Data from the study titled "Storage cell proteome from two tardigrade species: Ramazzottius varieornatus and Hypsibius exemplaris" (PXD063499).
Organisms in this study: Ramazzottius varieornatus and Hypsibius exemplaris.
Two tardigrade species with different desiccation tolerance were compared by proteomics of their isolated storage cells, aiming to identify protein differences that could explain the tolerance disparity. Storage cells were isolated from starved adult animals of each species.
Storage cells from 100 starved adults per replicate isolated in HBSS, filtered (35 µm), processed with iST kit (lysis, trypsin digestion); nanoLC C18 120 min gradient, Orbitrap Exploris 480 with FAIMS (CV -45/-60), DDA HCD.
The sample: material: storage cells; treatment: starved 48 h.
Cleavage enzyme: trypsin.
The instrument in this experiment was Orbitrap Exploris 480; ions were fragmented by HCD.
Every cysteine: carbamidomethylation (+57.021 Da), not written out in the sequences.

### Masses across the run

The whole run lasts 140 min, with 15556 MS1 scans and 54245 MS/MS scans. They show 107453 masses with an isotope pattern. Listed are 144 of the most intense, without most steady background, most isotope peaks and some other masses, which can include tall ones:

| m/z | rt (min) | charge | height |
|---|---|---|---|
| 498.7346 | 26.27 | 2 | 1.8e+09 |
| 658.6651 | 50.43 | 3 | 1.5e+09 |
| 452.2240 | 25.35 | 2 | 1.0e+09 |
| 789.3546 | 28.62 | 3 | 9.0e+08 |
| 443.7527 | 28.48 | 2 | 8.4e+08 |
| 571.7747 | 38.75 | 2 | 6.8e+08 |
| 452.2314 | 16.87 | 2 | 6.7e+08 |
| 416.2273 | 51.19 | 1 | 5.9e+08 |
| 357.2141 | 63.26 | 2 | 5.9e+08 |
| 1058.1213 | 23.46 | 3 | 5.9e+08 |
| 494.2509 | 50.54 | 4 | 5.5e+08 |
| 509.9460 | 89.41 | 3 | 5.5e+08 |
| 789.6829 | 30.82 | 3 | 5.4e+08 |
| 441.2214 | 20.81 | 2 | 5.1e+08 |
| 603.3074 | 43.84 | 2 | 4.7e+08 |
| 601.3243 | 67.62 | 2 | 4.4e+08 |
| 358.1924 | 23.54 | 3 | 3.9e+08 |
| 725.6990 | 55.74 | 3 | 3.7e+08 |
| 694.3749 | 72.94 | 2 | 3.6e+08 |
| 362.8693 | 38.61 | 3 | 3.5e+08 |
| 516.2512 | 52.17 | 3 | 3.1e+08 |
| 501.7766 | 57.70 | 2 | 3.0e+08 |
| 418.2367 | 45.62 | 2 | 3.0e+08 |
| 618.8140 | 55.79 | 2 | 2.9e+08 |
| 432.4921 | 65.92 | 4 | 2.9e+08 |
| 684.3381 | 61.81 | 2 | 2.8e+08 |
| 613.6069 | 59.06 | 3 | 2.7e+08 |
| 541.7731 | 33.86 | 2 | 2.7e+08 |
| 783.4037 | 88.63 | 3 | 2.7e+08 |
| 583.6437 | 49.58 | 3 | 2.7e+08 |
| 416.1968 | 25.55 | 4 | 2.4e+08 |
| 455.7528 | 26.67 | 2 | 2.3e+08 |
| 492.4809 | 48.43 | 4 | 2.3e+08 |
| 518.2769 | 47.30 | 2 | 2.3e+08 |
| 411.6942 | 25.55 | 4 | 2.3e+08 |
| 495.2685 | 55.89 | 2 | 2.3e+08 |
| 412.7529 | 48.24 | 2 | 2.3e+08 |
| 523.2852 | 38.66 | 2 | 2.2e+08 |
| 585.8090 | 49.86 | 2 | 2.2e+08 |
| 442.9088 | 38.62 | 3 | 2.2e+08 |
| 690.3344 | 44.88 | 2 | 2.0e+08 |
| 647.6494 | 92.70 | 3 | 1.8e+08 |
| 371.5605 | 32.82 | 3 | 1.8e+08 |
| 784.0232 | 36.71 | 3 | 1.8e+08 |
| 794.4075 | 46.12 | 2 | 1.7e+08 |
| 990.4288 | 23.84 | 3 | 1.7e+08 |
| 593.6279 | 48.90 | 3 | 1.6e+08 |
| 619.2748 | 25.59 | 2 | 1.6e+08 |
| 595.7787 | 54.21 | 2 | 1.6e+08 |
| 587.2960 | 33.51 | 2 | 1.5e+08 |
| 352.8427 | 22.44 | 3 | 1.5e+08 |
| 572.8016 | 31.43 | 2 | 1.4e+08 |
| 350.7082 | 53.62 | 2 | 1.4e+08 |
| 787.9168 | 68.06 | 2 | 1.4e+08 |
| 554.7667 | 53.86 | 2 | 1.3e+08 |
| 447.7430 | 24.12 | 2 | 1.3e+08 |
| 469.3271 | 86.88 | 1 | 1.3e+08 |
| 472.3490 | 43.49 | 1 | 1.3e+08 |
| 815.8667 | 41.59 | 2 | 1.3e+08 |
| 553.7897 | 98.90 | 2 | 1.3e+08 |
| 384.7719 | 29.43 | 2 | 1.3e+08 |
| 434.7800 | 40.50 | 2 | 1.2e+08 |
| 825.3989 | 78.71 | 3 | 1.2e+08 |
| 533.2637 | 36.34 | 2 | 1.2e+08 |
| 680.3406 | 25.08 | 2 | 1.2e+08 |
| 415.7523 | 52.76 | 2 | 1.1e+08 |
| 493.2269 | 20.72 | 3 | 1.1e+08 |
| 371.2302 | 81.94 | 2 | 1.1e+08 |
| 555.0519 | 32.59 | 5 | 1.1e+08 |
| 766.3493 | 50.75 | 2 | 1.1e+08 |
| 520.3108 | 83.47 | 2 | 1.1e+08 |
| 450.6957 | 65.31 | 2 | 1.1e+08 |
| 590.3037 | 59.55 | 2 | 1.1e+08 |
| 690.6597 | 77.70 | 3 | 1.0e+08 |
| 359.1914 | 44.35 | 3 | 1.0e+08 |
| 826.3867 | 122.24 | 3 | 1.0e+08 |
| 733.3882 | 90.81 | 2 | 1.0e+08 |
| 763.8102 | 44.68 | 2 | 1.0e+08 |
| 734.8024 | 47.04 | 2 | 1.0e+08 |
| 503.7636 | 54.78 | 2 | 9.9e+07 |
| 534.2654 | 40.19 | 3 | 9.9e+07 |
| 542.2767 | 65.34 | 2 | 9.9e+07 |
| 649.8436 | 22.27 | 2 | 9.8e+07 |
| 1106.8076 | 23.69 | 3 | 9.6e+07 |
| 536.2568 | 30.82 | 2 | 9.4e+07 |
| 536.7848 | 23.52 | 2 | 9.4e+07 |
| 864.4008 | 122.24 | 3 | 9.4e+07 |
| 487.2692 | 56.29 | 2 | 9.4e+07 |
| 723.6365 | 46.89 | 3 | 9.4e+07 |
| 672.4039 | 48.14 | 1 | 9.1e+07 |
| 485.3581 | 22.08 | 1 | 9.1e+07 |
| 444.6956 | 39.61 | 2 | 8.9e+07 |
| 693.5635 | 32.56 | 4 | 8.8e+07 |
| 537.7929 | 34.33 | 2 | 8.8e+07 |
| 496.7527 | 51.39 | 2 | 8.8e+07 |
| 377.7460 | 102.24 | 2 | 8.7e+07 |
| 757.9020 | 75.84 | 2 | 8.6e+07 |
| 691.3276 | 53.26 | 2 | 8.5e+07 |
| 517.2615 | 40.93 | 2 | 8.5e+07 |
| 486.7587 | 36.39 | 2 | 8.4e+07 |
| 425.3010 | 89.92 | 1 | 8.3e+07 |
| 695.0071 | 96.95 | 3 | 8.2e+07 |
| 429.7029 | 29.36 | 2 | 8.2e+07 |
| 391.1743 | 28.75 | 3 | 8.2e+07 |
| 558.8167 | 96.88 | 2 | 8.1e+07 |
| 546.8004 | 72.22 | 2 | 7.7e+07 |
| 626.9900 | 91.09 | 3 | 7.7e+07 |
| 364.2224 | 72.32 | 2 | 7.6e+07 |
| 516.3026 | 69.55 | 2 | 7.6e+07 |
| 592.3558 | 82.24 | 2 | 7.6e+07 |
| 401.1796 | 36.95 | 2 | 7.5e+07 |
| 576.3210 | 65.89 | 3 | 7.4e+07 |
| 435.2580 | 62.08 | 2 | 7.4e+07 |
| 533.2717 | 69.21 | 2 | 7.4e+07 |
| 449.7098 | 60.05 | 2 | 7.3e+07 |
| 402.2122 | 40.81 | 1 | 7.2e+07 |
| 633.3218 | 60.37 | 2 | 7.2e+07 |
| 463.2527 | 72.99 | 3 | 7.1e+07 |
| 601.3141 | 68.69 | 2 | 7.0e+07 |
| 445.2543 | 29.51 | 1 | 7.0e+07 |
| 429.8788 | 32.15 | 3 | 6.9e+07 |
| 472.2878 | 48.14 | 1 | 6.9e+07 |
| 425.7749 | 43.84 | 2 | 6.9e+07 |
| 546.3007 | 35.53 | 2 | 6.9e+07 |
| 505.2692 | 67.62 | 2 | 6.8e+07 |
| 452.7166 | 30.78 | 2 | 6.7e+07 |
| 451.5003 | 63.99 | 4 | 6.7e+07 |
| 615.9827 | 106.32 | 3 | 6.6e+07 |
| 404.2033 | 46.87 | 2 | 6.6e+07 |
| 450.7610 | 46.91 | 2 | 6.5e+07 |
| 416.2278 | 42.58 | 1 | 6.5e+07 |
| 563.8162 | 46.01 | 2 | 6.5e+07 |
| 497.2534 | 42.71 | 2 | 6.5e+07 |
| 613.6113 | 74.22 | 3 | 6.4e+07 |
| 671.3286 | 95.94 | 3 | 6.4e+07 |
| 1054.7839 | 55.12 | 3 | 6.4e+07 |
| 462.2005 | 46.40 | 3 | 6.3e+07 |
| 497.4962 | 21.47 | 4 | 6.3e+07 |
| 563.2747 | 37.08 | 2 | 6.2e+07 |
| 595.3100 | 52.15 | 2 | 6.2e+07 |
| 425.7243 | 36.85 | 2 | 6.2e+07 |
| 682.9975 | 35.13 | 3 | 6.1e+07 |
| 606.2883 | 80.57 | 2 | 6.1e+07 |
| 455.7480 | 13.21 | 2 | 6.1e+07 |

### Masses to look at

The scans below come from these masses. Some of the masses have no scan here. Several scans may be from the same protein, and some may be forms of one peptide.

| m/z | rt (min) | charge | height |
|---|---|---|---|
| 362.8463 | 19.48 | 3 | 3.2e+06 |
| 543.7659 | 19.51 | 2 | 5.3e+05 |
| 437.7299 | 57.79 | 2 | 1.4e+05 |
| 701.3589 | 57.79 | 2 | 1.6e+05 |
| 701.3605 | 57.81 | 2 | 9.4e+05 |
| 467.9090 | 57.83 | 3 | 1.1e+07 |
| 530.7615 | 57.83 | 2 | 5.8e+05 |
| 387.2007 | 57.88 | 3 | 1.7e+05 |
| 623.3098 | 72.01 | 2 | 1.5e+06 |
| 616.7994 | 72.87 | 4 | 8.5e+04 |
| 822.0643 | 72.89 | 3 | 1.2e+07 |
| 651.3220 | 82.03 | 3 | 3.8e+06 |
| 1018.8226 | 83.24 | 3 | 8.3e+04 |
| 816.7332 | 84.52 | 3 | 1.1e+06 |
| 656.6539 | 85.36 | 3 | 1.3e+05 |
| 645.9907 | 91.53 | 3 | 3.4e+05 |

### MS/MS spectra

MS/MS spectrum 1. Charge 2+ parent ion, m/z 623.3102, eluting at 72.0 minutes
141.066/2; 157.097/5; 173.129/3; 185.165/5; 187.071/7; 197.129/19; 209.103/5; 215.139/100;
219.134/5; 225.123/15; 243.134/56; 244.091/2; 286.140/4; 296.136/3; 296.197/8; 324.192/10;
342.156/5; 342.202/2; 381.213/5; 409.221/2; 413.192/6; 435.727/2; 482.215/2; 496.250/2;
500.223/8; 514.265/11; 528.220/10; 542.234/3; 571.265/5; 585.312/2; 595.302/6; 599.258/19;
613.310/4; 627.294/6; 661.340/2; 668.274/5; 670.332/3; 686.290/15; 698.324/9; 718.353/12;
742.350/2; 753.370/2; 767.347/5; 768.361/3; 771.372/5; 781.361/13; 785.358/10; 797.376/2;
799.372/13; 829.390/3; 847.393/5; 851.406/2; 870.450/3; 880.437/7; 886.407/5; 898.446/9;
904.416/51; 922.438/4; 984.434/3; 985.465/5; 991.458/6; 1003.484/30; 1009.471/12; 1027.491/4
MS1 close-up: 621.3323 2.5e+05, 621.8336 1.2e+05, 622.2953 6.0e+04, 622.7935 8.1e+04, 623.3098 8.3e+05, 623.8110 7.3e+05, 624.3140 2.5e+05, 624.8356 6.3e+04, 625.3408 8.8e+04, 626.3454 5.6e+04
Sequences that fit:
* ELVGEGFHASIS, probability 0.99
From: CAHS4 (RvY_00868-1, A0A1D1UP25)
Peaks accounted for: 215.14 -> a2 | 243.13 -> b2 | 904.42 -> y9 | 1003.48 -> y10 | 225.12 -> b2-H2O | 1009.47 -> b10-H2O | 718.35 -> y7 | 514.27 -> y5 | 324.19 -> b3-H2O | 187.07 -> internal GE | 413.19 -> internal GFHA | 886.41 -> y9-H2O | 381.21 -> b4-H2O | 219.13 -> y2 | 847.39 -> y8 | 342.16 -> internal GFH | 209.10 -> internal HA | 157.10 -> internal VG | 985.47 -> y10-H2O | 286.14 -> internal VGE | 922.44 -> b9-H2O | 1027.49 -> b10 | 829.39 -> y8-H2O | 296.14 -> internal HAS | 661.34 -> y6 | 244.09 -> internal GEG | 496.25 -> y5-H2O | 409.22 -> internal HASI | 851.41 -> b8-H2O | 342.20 -> b3

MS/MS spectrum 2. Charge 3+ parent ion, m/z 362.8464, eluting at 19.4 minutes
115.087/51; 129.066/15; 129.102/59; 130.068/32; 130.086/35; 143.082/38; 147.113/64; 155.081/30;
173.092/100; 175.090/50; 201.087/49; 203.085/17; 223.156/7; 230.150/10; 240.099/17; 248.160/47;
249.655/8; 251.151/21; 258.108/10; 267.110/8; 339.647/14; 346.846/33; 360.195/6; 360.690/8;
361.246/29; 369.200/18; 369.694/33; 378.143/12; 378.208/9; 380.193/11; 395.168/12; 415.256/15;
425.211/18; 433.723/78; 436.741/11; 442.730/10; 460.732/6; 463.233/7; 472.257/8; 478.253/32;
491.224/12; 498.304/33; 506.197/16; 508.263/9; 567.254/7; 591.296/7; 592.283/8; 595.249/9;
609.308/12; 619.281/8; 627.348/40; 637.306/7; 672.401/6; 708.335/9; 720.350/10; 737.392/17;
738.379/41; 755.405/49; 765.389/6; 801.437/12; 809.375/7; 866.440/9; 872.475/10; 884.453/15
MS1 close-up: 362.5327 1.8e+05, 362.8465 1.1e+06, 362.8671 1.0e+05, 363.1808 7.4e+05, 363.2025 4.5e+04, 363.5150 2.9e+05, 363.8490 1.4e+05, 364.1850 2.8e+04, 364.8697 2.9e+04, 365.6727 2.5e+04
Sequences that fit:
* MAEQEHLTK, probability 0.99
From: CAHS4 (RvY_00868-1, A0A1D1UP25)
Peaks accounted for: 173.09 -> internal AE-CO | 433.72 -> y7-H2O^2+ | 147.11 -> y1 | 129.10 -> y1-H2O | 175.09 -> a2 | 755.41 -> y6 | 201.09 -> internal AE | 248.16 -> y2 | 738.38 -> y6-NH3 | 627.35 -> y5 | 130.09 -> y1-NH3 | 369.69 -> y6-NH3^2+ | 498.30 -> y4 | 478.25 -> y8^2+ | 361.25 -> y3 | 251.15 -> internal HL | 369.20 -> y6-H2O^2+ | 737.39 -> y6-H2O | 240.10 -> internal EQ-H2O | 203.09 -> b2 | 884.45 -> y7 | 395.17 -> internal QEH | 380.19 -> internal EHL | 258.11 -> internal EQ | 442.73 -> y7^2+ | 230.15 -> y2-H2O | 378.21 -> y6^2+ | 866.44 -> y7-H2O | 267.11 -> internal EH | 249.66 -> y4^2+ | 223.16 -> internal HL-CO

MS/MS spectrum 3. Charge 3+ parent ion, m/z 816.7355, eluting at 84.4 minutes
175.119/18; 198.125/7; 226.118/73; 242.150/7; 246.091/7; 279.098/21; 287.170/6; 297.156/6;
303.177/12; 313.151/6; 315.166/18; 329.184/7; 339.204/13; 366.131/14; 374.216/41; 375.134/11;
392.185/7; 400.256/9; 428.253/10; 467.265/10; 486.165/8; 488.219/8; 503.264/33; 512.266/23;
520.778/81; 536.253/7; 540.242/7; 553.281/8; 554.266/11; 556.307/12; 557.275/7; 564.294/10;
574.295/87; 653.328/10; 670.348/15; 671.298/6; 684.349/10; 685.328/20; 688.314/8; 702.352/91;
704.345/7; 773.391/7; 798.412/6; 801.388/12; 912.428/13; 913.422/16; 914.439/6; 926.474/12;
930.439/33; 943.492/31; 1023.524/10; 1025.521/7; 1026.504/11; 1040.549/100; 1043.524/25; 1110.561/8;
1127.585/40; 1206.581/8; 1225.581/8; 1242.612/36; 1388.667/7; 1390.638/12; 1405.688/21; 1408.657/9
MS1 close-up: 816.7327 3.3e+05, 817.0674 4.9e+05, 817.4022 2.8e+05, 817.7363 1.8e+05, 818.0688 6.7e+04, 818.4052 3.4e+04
Sequences that fit:
* ISAGVQNMEIYDSPQLQAEAQR, probability 0.99
From: CAHS4 (RvY_00868-1, A0A1D1UP25)
Peaks accounted for: 1040.55 -> y9 | 702.35 -> y6 | 574.30 -> y5 | 520.78 -> y9^2+ | 226.12 -> internal PQ | 374.22 -> y3 | 1127.59 -> y10 | 1242.61 -> y11 | 930.44 -> b9 | 503.26 -> y4 | 943.49 -> y8 | 1043.52 -> b10 | 512.27 -> y9-NH3^2+ | 279.10 -> internal YD | 1405.69 -> y12 | 685.33 -> y6-NH3 | 315.17 -> internal SAGV | 175.12 -> y1 | 913.42 -> b9-NH3 | 670.35 -> b7 | 366.13 -> internal YDS | 339.20 -> internal PQL | 912.43 -> b9-H2O | 801.39 -> b8 | 1390.64 -> b13-H2O | 926.47 -> y8-NH3 | 556.31 -> b6 | 303.18 -> y2 | 1026.50 -> b10-NH3 | 375.13 -> internal NME | 1023.52 -> y9-NH3 | 684.35 -> y6-H2O | 428.25 -> b5 | 653.33 -> b7-NH3 | 467.27 -> internal PQLQ | 564.29 -> y10^2+ | 400.26 -> a5 | 1408.66 -> b13 | 1225.58 -> y11-NH3 | 1110.56 -> y10-NH3 | 488.22 -> internal NMEI | 1206.58 -> b11 | 1388.67 -> y12-NH3 | 392.19 -> internal IYD | 329.18 -> b4 | 557.28 -> y5-NH3 | 242.15 -> internal QL | 1025.52 -> b10-H2O | 198.13 -> internal PQ-CO | 246.09 -> internal NM | 798.41 -> y7-NH3 | 313.15 -> internal SPQ

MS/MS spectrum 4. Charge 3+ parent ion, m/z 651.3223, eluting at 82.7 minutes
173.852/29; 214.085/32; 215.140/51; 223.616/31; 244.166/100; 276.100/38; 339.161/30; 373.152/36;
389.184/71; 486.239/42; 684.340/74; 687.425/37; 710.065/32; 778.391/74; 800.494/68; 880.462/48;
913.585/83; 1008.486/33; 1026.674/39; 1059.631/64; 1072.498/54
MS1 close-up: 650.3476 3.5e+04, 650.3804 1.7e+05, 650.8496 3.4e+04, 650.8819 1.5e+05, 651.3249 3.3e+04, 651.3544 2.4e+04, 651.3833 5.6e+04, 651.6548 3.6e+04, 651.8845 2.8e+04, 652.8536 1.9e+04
Sequences that fit:
* M(+15.99)PQLPTPVFM(+15.99)SSSEGLAK, probability 0.40
From: CAHS4 (RvY_00868-1, A0A1D1UP25), if the peptide is right
Peaks accounted for: 684.34 -> b6 | 778.39 -> y8 | 1072.50 -> y10 | 880.46 -> b8 | 486.24 -> b4 | 373.15 -> b3

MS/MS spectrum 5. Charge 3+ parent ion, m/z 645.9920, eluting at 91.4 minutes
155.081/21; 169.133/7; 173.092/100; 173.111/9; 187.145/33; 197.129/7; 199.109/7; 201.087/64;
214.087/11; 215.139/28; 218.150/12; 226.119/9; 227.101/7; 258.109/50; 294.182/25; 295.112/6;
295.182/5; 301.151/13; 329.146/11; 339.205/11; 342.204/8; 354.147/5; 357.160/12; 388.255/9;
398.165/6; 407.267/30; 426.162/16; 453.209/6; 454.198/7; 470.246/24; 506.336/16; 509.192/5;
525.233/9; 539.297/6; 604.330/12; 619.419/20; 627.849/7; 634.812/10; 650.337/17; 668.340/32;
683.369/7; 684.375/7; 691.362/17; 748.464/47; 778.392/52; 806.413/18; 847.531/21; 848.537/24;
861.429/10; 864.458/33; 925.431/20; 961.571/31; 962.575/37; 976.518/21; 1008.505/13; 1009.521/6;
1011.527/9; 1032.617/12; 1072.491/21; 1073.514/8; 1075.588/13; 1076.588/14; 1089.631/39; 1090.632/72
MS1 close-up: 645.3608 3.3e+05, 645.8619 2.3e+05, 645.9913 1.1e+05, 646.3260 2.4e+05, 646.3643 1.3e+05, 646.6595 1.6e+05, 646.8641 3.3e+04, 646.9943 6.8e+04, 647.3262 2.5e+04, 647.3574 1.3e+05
Sequences that fit:
* MPQLPTPVFM(+15.99)SSSEGLAK, probability 0.99
From: CAHS4 (RvY_00868-1, A0A1D1UP25)
Peaks accounted for: 778.39 -> y8 | 864.46 -> b8 | 668.34 -> b6 | 470.25 -> b4 | 1072.49 -> y10 | 925.43 -> y9 | 650.34 -> b6-H2O | 691.36 -> y7 | 1008.51 -> y10-CH4SO | 218.15 -> y2 | 604.33 -> y6 | 357.16 -> b3 | 339.21 -> internal PQL | 634.81 -> y12^2+ | 861.43 -> y9-CH4SO | 388.26 -> y4 | 1011.53 -> b9 | 453.21 -> b4-NH3
Likely interfering peptide: AEGANVELVLFK (2+, m/z 645.36): 201.09 -> b2 | 258.11 -> b3 | 294.18 -> y2 | 329.15 -> b4 | 407.27 -> y3 | 506.34 -> y4 | 619.42 -> y5 | 748.46 -> y6 | 847.53 -> y7 | 961.57 -> y8 | 1089.63 -> y10

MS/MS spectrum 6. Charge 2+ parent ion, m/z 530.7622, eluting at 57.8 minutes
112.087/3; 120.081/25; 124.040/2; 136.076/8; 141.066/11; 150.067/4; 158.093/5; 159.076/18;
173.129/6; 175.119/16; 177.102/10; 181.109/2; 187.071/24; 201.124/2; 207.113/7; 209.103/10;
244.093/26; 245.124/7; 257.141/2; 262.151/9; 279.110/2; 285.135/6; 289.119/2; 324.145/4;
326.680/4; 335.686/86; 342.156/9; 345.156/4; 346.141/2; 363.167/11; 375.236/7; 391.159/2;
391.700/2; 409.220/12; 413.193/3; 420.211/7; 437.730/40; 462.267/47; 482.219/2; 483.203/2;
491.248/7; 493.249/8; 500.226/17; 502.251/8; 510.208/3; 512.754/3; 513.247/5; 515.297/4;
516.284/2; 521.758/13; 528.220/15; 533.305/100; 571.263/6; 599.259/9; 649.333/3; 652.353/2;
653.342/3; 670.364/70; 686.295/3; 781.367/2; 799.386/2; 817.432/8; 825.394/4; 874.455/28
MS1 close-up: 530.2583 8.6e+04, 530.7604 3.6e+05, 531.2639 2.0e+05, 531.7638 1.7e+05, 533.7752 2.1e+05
Sequences that fit:
* GEGFHASISR, probability 0.99
From: CAHS4 (RvY_00868-1, A0A1D1UP25)
Peaks accounted for: 533.31 -> y5 | 335.69 -> y6^2+ | 670.36 -> y6 | 462.27 -> y4 | 437.73 -> y8^2+ | 874.46 -> y8 | 244.09 -> b3 | 120.08 -> imm(F) | 187.07 -> b2 | 159.08 -> a2 | 500.23 -> a5 | 175.12 -> y1 | 528.22 -> b5 | 521.76 -> precursor-H2O^2+ | 409.22 -> y7^2+ | 363.17 -> a4 | 209.10 -> internal HA | 342.16 -> internal GFH | 262.15 -> y2 | 599.26 -> b6 | 817.43 -> y7 | 502.25 -> y9^2+ | 493.25 -> y9-H2O^2+ | 245.12 -> y2-NH3 | 375.24 -> y3 | 285.14 -> internal FH | 571.26 -> a6 | 173.13 -> internal SI-CO | 158.09 -> y1-NH3 | 326.68 -> y6-H2O^2+ | 515.30 -> y5-H2O | 653.34 -> y6-NH3 | 686.30 -> b7 | 510.21 -> b5-H2O | 413.19 -> internal GFHA | 112.09 -> imm(R-NH3) | 181.11 -> internal HA-CO | 652.35 -> y6-H2O | 201.12 -> internal SI | 391.16 -> b4 | 781.37 -> b8-H2O | 257.14 -> internal FH-CO

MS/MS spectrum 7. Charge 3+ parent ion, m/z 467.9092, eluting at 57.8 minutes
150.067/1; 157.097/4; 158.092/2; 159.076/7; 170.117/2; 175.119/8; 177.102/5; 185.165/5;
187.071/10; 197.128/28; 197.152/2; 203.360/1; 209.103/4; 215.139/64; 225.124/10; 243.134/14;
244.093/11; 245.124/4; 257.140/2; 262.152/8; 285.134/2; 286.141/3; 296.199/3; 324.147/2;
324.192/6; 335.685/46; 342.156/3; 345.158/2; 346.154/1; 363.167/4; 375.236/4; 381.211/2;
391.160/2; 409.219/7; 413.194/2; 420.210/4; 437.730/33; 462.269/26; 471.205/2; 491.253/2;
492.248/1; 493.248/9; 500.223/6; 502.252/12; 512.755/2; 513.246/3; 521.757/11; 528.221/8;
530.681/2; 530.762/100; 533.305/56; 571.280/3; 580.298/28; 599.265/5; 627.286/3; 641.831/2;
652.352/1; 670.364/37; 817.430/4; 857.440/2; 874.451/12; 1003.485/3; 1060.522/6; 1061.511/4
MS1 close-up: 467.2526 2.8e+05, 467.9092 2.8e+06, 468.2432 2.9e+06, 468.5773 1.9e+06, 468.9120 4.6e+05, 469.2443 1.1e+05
Compared with scan 1, the neutral mass is about 156.10 Da heavier. Shared peaks include scan 1's b2. Moved by the same mass: that scan's y2 to 375.24 (y3 here), y5 to 670.36 (y6 here), y6 to 817.43 (y7 here), y7 to 874.45 (y8 here), y9 to 1060.52 (y10 here).
Sequences that fit:
* ELVGEGFHASISR, probability 0.99
From: CAHS4 (RvY_00868-1, A0A1D1UP25)
Peaks accounted for: 530.76 -> y10^2+ | 215.14 -> a2 | 533.31 -> y5 | 335.69 -> y6^2+ | 670.36 -> y6 | 437.73 -> y8^2+ | 580.30 -> y11^2+ | 462.27 -> y4 | 243.13 -> b2 | 874.45 -> y8 | 502.25 -> y9^2+ | 244.09 -> internal GEG | 521.76 -> y10-H2O^2+ | 187.07 -> internal GE | 225.12 -> b2-H2O | 493.25 -> y9-H2O^2+ | 175.12 -> y1 | 262.15 -> y2 | 159.08 -> internal AS | 409.22 -> y7^2+ | 324.19 -> b3-H2O | 1060.52 -> y10 | 817.43 -> y7 | 157.10 -> internal VG | 209.10 -> internal HA | 375.24 -> y3 | 245.12 -> y2-NH3 | 342.16 -> internal GFH | 286.14 -> internal VGE | 391.16 -> internal GEGF | 158.09 -> y1-NH3 | 285.13 -> internal FH | 413.19 -> internal GFHA | 381.21 -> b4-H2O | 257.14 -> internal FH-CO | 652.35 -> y6-H2O

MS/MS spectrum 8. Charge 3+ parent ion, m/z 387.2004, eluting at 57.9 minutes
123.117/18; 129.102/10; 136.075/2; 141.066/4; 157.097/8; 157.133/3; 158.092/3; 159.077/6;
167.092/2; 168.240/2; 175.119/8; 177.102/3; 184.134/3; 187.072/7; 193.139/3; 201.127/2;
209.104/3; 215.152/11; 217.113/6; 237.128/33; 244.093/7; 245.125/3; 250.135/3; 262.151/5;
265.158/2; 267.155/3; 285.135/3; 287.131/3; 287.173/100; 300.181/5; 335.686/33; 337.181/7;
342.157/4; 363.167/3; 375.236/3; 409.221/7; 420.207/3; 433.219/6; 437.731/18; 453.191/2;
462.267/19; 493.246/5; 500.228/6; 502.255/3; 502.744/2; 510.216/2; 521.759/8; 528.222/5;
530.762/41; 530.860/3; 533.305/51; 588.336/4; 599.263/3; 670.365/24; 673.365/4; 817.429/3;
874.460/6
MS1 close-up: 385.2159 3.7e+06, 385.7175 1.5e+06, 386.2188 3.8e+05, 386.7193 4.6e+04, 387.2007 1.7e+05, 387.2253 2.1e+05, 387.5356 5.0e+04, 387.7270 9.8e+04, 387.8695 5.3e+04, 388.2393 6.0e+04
Relative to scan 6, this peptide measures about 99.07 Da heavier. Shared peaks include that scan's y5, y6, y6^2+, y7, y7^2+, y8, y8^2+ and y9^2+.
Sequences that fit:
* VGEGFHASISR, probability 0.99
From: CAHS4 (RvY_00868-1, A0A1D1UP25)
Peaks accounted for: 533.31 -> y5 | 530.76 -> y10^2+ | 335.69 -> y6^2+ | 670.37 -> y6 | 462.27 -> y4 | 437.73 -> y8^2+ | 129.10 -> a2 | 521.76 -> y10-H2O^2+ | 157.10 -> b2 | 175.12 -> y1 | 409.22 -> y7^2+ | 244.09 -> internal GEG | 187.07 -> internal GE | 159.08 -> internal AS | 874.46 -> y8 | 493.25 -> b10^2+ | 262.15 -> y2 | 342.16 -> internal GFH | 141.07 -> internal AS-H2O | 502.26 -> y9^2+ | 245.13 -> y2-NH3 | 817.43 -> y7 | 375.24 -> y3 | 267.16 -> y5^2+ | 158.09 -> y1-NH3 | 285.14 -> internal FH | 209.10 -> internal HA

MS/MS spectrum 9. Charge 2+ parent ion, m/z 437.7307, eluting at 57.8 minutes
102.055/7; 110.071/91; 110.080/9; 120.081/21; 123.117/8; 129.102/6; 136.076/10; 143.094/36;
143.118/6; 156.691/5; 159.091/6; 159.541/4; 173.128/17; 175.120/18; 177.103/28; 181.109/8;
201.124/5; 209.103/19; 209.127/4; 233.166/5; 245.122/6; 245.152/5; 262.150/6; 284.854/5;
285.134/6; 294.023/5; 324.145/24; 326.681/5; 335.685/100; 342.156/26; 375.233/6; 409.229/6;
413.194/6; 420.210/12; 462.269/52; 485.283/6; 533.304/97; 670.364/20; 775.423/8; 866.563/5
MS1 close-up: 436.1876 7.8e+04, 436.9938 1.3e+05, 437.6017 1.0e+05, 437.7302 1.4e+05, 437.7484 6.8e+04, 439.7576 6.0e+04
Compared with scan 6, the neutral mass is about 186.06 Da lighter. The peaks in common include that scan's y1, y2, y3, y4, y5, y6 and y6^2+. Moved by the same mass: scan 6's b5 to 342.16 (b3 here), b6 to 413.19 (b4 here).
Sequences that fit:
* GFHASISR, probability 0.99
From: CAHS4 (RvY_00868-1, A0A1D1UP25)
Peaks accounted for: 335.69 -> y6^2+ | 533.30 -> y5 | 110.07 -> imm(H) | 462.27 -> y4 | 177.10 -> a2 | 342.16 -> b3 | 324.15 -> b3-H2O | 120.08 -> imm(F) | 670.36 -> y6 | 209.10 -> internal HA | 175.12 -> y1 | 173.13 -> internal SI-CO | 181.11 -> internal HA-CO | 262.15 -> y2 | 375.23 -> y3 | 285.13 -> internal FH | 245.12 -> y2-NH3 | 413.19 -> b4 | 326.68 -> y6-H2O^2+ | 201.12 -> internal SI

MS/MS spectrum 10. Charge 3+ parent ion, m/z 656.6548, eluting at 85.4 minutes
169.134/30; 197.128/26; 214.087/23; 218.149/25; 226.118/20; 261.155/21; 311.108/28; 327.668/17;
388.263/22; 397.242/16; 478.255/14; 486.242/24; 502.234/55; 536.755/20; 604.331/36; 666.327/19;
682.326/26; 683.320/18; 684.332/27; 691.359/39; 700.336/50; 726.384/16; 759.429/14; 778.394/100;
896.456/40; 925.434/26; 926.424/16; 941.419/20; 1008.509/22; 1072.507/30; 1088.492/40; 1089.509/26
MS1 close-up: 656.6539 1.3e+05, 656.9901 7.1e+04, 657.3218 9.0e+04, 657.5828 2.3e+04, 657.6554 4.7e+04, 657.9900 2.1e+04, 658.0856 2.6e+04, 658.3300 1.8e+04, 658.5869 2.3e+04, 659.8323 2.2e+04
Sequences that fit:
* M(+31.99)PQLPTPVFM(+15.99)SSSEGLAK, probability 0.40
From: CAHS4 (RvY_00868-1, A0A1D1UP25), if the peptide is right
Peaks accounted for: 778.39 -> y8 | 502.23 -> b4 | 700.34 -> b6 | 896.46 -> b8 | 691.36 -> y7 | 604.33 -> y6 | 1072.51 -> y10 | 169.13 -> internal PV-CO | 682.33 -> b6-H2O | 197.13 -> internal PV | 925.43 -> y9 | 218.15 -> y2 | 226.12 -> internal PQ | 536.76 -> y10^2+

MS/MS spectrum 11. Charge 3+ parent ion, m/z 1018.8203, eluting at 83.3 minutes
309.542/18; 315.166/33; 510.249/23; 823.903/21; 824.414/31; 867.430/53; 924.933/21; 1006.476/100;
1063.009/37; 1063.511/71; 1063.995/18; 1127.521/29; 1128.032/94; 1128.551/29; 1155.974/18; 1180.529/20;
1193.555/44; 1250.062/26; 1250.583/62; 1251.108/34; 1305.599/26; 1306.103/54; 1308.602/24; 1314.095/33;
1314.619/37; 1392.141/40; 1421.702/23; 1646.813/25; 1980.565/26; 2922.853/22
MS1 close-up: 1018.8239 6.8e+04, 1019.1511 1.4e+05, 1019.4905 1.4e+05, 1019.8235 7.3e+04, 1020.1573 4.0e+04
Relative to scan 3, the neutral mass is about 606.25 Da heavier. Moved by the same mass, divided by the ion's charge: that scan's y5 to 1180.53 (y10 here), y6 to 1308.60 (y11 here), y9 to 1646.81 (y14 here), y9^2+ to 823.90 (y14^2+ here), y10^2+ to 867.43 (y15^2+ here).
Sequences that fit:
* ISAGVQNMEIYDSPQLQAEAQRDYEAK, probability 0.90
From: CAHS4 (RvY_00868-1, A0A1D1UP25)
Peaks accounted for: 1006.48 -> y17^2+ | 1063.51 -> y18^2+ 13C | 1306.10 -> y22-NH3^2+ 13C | 867.43 -> y15^2+ | 1392.14 -> y24^2+ | 1063.01 -> y18^2+ | 1314.10 -> y22^2+ | 315.17 -> internal SAGV | 1127.52 -> y19^2+ | 1250.06 -> y21^2+ | 1305.60 -> y22-NH3^2+ | 1646.81 -> y14 | 1308.60 -> y11 | 1421.70 -> y12 | 510.25 -> y4 | 823.90 -> y14^2+ | 924.93 -> y16^2+ | 1180.53 -> y10

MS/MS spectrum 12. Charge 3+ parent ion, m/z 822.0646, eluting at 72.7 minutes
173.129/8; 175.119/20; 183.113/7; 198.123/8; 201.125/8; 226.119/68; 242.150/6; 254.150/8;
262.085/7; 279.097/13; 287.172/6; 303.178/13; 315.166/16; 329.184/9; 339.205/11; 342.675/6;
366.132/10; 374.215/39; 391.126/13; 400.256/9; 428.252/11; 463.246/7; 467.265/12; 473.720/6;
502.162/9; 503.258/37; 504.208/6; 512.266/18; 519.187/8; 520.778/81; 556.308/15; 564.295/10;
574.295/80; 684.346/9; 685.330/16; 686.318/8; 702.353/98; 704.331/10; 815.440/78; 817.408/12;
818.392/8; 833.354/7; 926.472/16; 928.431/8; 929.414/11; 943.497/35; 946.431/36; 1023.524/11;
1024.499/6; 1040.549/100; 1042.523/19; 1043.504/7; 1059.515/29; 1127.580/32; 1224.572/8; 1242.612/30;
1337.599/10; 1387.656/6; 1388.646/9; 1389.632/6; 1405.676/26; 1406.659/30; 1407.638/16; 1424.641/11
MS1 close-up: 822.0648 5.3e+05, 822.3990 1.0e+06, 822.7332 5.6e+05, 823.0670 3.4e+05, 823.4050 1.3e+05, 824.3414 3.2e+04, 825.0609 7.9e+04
Against scan 3, this peptide measures about 15.99 Da heavier. Recurring here: scan 3's y6, y8, y9, y9^2+, y10, y10^2+, y11 and y12. Shifted by that mass: scan 3's b9 to 946.43, b10 to 1059.52, b13 to 1424.64.
Sequences that fit:
* ISAGVQNM(+15.99)EIYDSPQLQAEAQR, probability 0.99
From: CAHS4 (RvY_00868-1, A0A1D1UP25)
Peaks accounted for: 1040.55 -> y9 | 702.35 -> y6 | 520.78 -> y9^2+ | 574.30 -> y5 | 815.44 -> y7 | 226.12 -> internal PQ | 374.22 -> y3 | 503.26 -> y4 | 946.43 -> b9 | 943.50 -> y8 | 1127.58 -> y10 | 1242.61 -> y11 | 1059.52 -> b10 | 1405.68 -> y12 | 175.12 -> y1 | 512.27 -> y9-NH3^2+ | 315.17 -> internal SAGV | 926.47 -> y8-NH3 | 685.33 -> y6-NH3 | 556.31 -> b6 | 391.13 -> internal NM(+15.99)E | 303.18 -> y2 | 279.10 -> internal YD | 467.27 -> internal PQLQ | 1424.64 -> b13 | 1023.52 -> y9-NH3 | 339.21 -> internal PQL | 428.25 -> b5 | 1337.60 -> b12 | 564.30 -> y10^2+ | 366.13 -> internal YDS | 684.35 -> y6-H2O | 1388.65 -> y12-NH3 | 329.18 -> b4 | 400.26 -> a5 | 201.13 -> b2 | 198.12 -> internal PQ-CO | 519.19 -> internal QNM(+15.99)E | 173.13 -> a2 | 254.15 -> b3-H2O | 262.09 -> internal NM(+15.99) | 183.11 -> b2-H2O | 463.25 -> y8-H2O^2+ | 1387.66 -> y12-H2O | 242.15 -> internal QL | 342.68 -> y6-H2O^2+

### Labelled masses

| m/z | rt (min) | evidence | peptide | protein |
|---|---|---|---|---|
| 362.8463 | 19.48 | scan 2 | MAEQEHLTK | CAHS4 (A0A1D1UP25) |
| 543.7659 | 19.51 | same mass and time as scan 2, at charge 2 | MAEQEHLTK | CAHS4 (A0A1D1UP25) |
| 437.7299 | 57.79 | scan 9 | GFHASISR | CAHS4 (A0A1D1UP25) |
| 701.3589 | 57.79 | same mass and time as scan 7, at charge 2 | ELVGEGFHASISR | CAHS4 (A0A1D1UP25) |
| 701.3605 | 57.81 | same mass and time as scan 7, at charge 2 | ELVGEGFHASISR | CAHS4 (A0A1D1UP25) |
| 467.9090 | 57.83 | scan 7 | ELVGEGFHASISR | CAHS4 (A0A1D1UP25) |
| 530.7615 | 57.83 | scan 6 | GEGFHASISR | CAHS4 (A0A1D1UP25) |
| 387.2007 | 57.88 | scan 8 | VGEGFHASISR | CAHS4 (A0A1D1UP25) |
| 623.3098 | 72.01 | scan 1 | ELVGEGFHASIS | CAHS4 (A0A1D1UP25) |
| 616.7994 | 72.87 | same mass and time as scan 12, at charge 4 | ISAGVQNM(+15.99)EIYDSPQLQAEAQR | CAHS4 (A0A1D1UP25) |
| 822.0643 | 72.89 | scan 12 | ISAGVQNM(+15.99)EIYDSPQLQAEAQR | CAHS4 (A0A1D1UP25) |
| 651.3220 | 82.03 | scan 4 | M(+15.99)PQLPTPVFM(+15.99)SSSEGLAK (only a guess) | CAHS4 (A0A1D1UP25), if the peptide is right |
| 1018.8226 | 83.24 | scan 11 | ISAGVQNMEIYDSPQLQAEAQRDYEAK | CAHS4 (A0A1D1UP25) |
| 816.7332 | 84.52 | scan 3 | ISAGVQNMEIYDSPQLQAEAQR | CAHS4 (A0A1D1UP25) |
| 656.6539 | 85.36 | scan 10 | M(+31.99)PQLPTPVFM(+15.99)SSSEGLAK (only a guess) | CAHS4 (A0A1D1UP25), if the peptide is right |
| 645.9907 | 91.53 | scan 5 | MPQLPTPVFM(+15.99)SSSEGLAK | CAHS4 (A0A1D1UP25) |

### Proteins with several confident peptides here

- Scans 1, 2, 3, 5, 6, 7, 8, 9, 11 and 12: 9 peptides of CAHS4 (RvY_00868-1, A0A1D1UP25). These scans cover residues 46-112 of its 224 residues. Scans 4 and 10 may belong here too.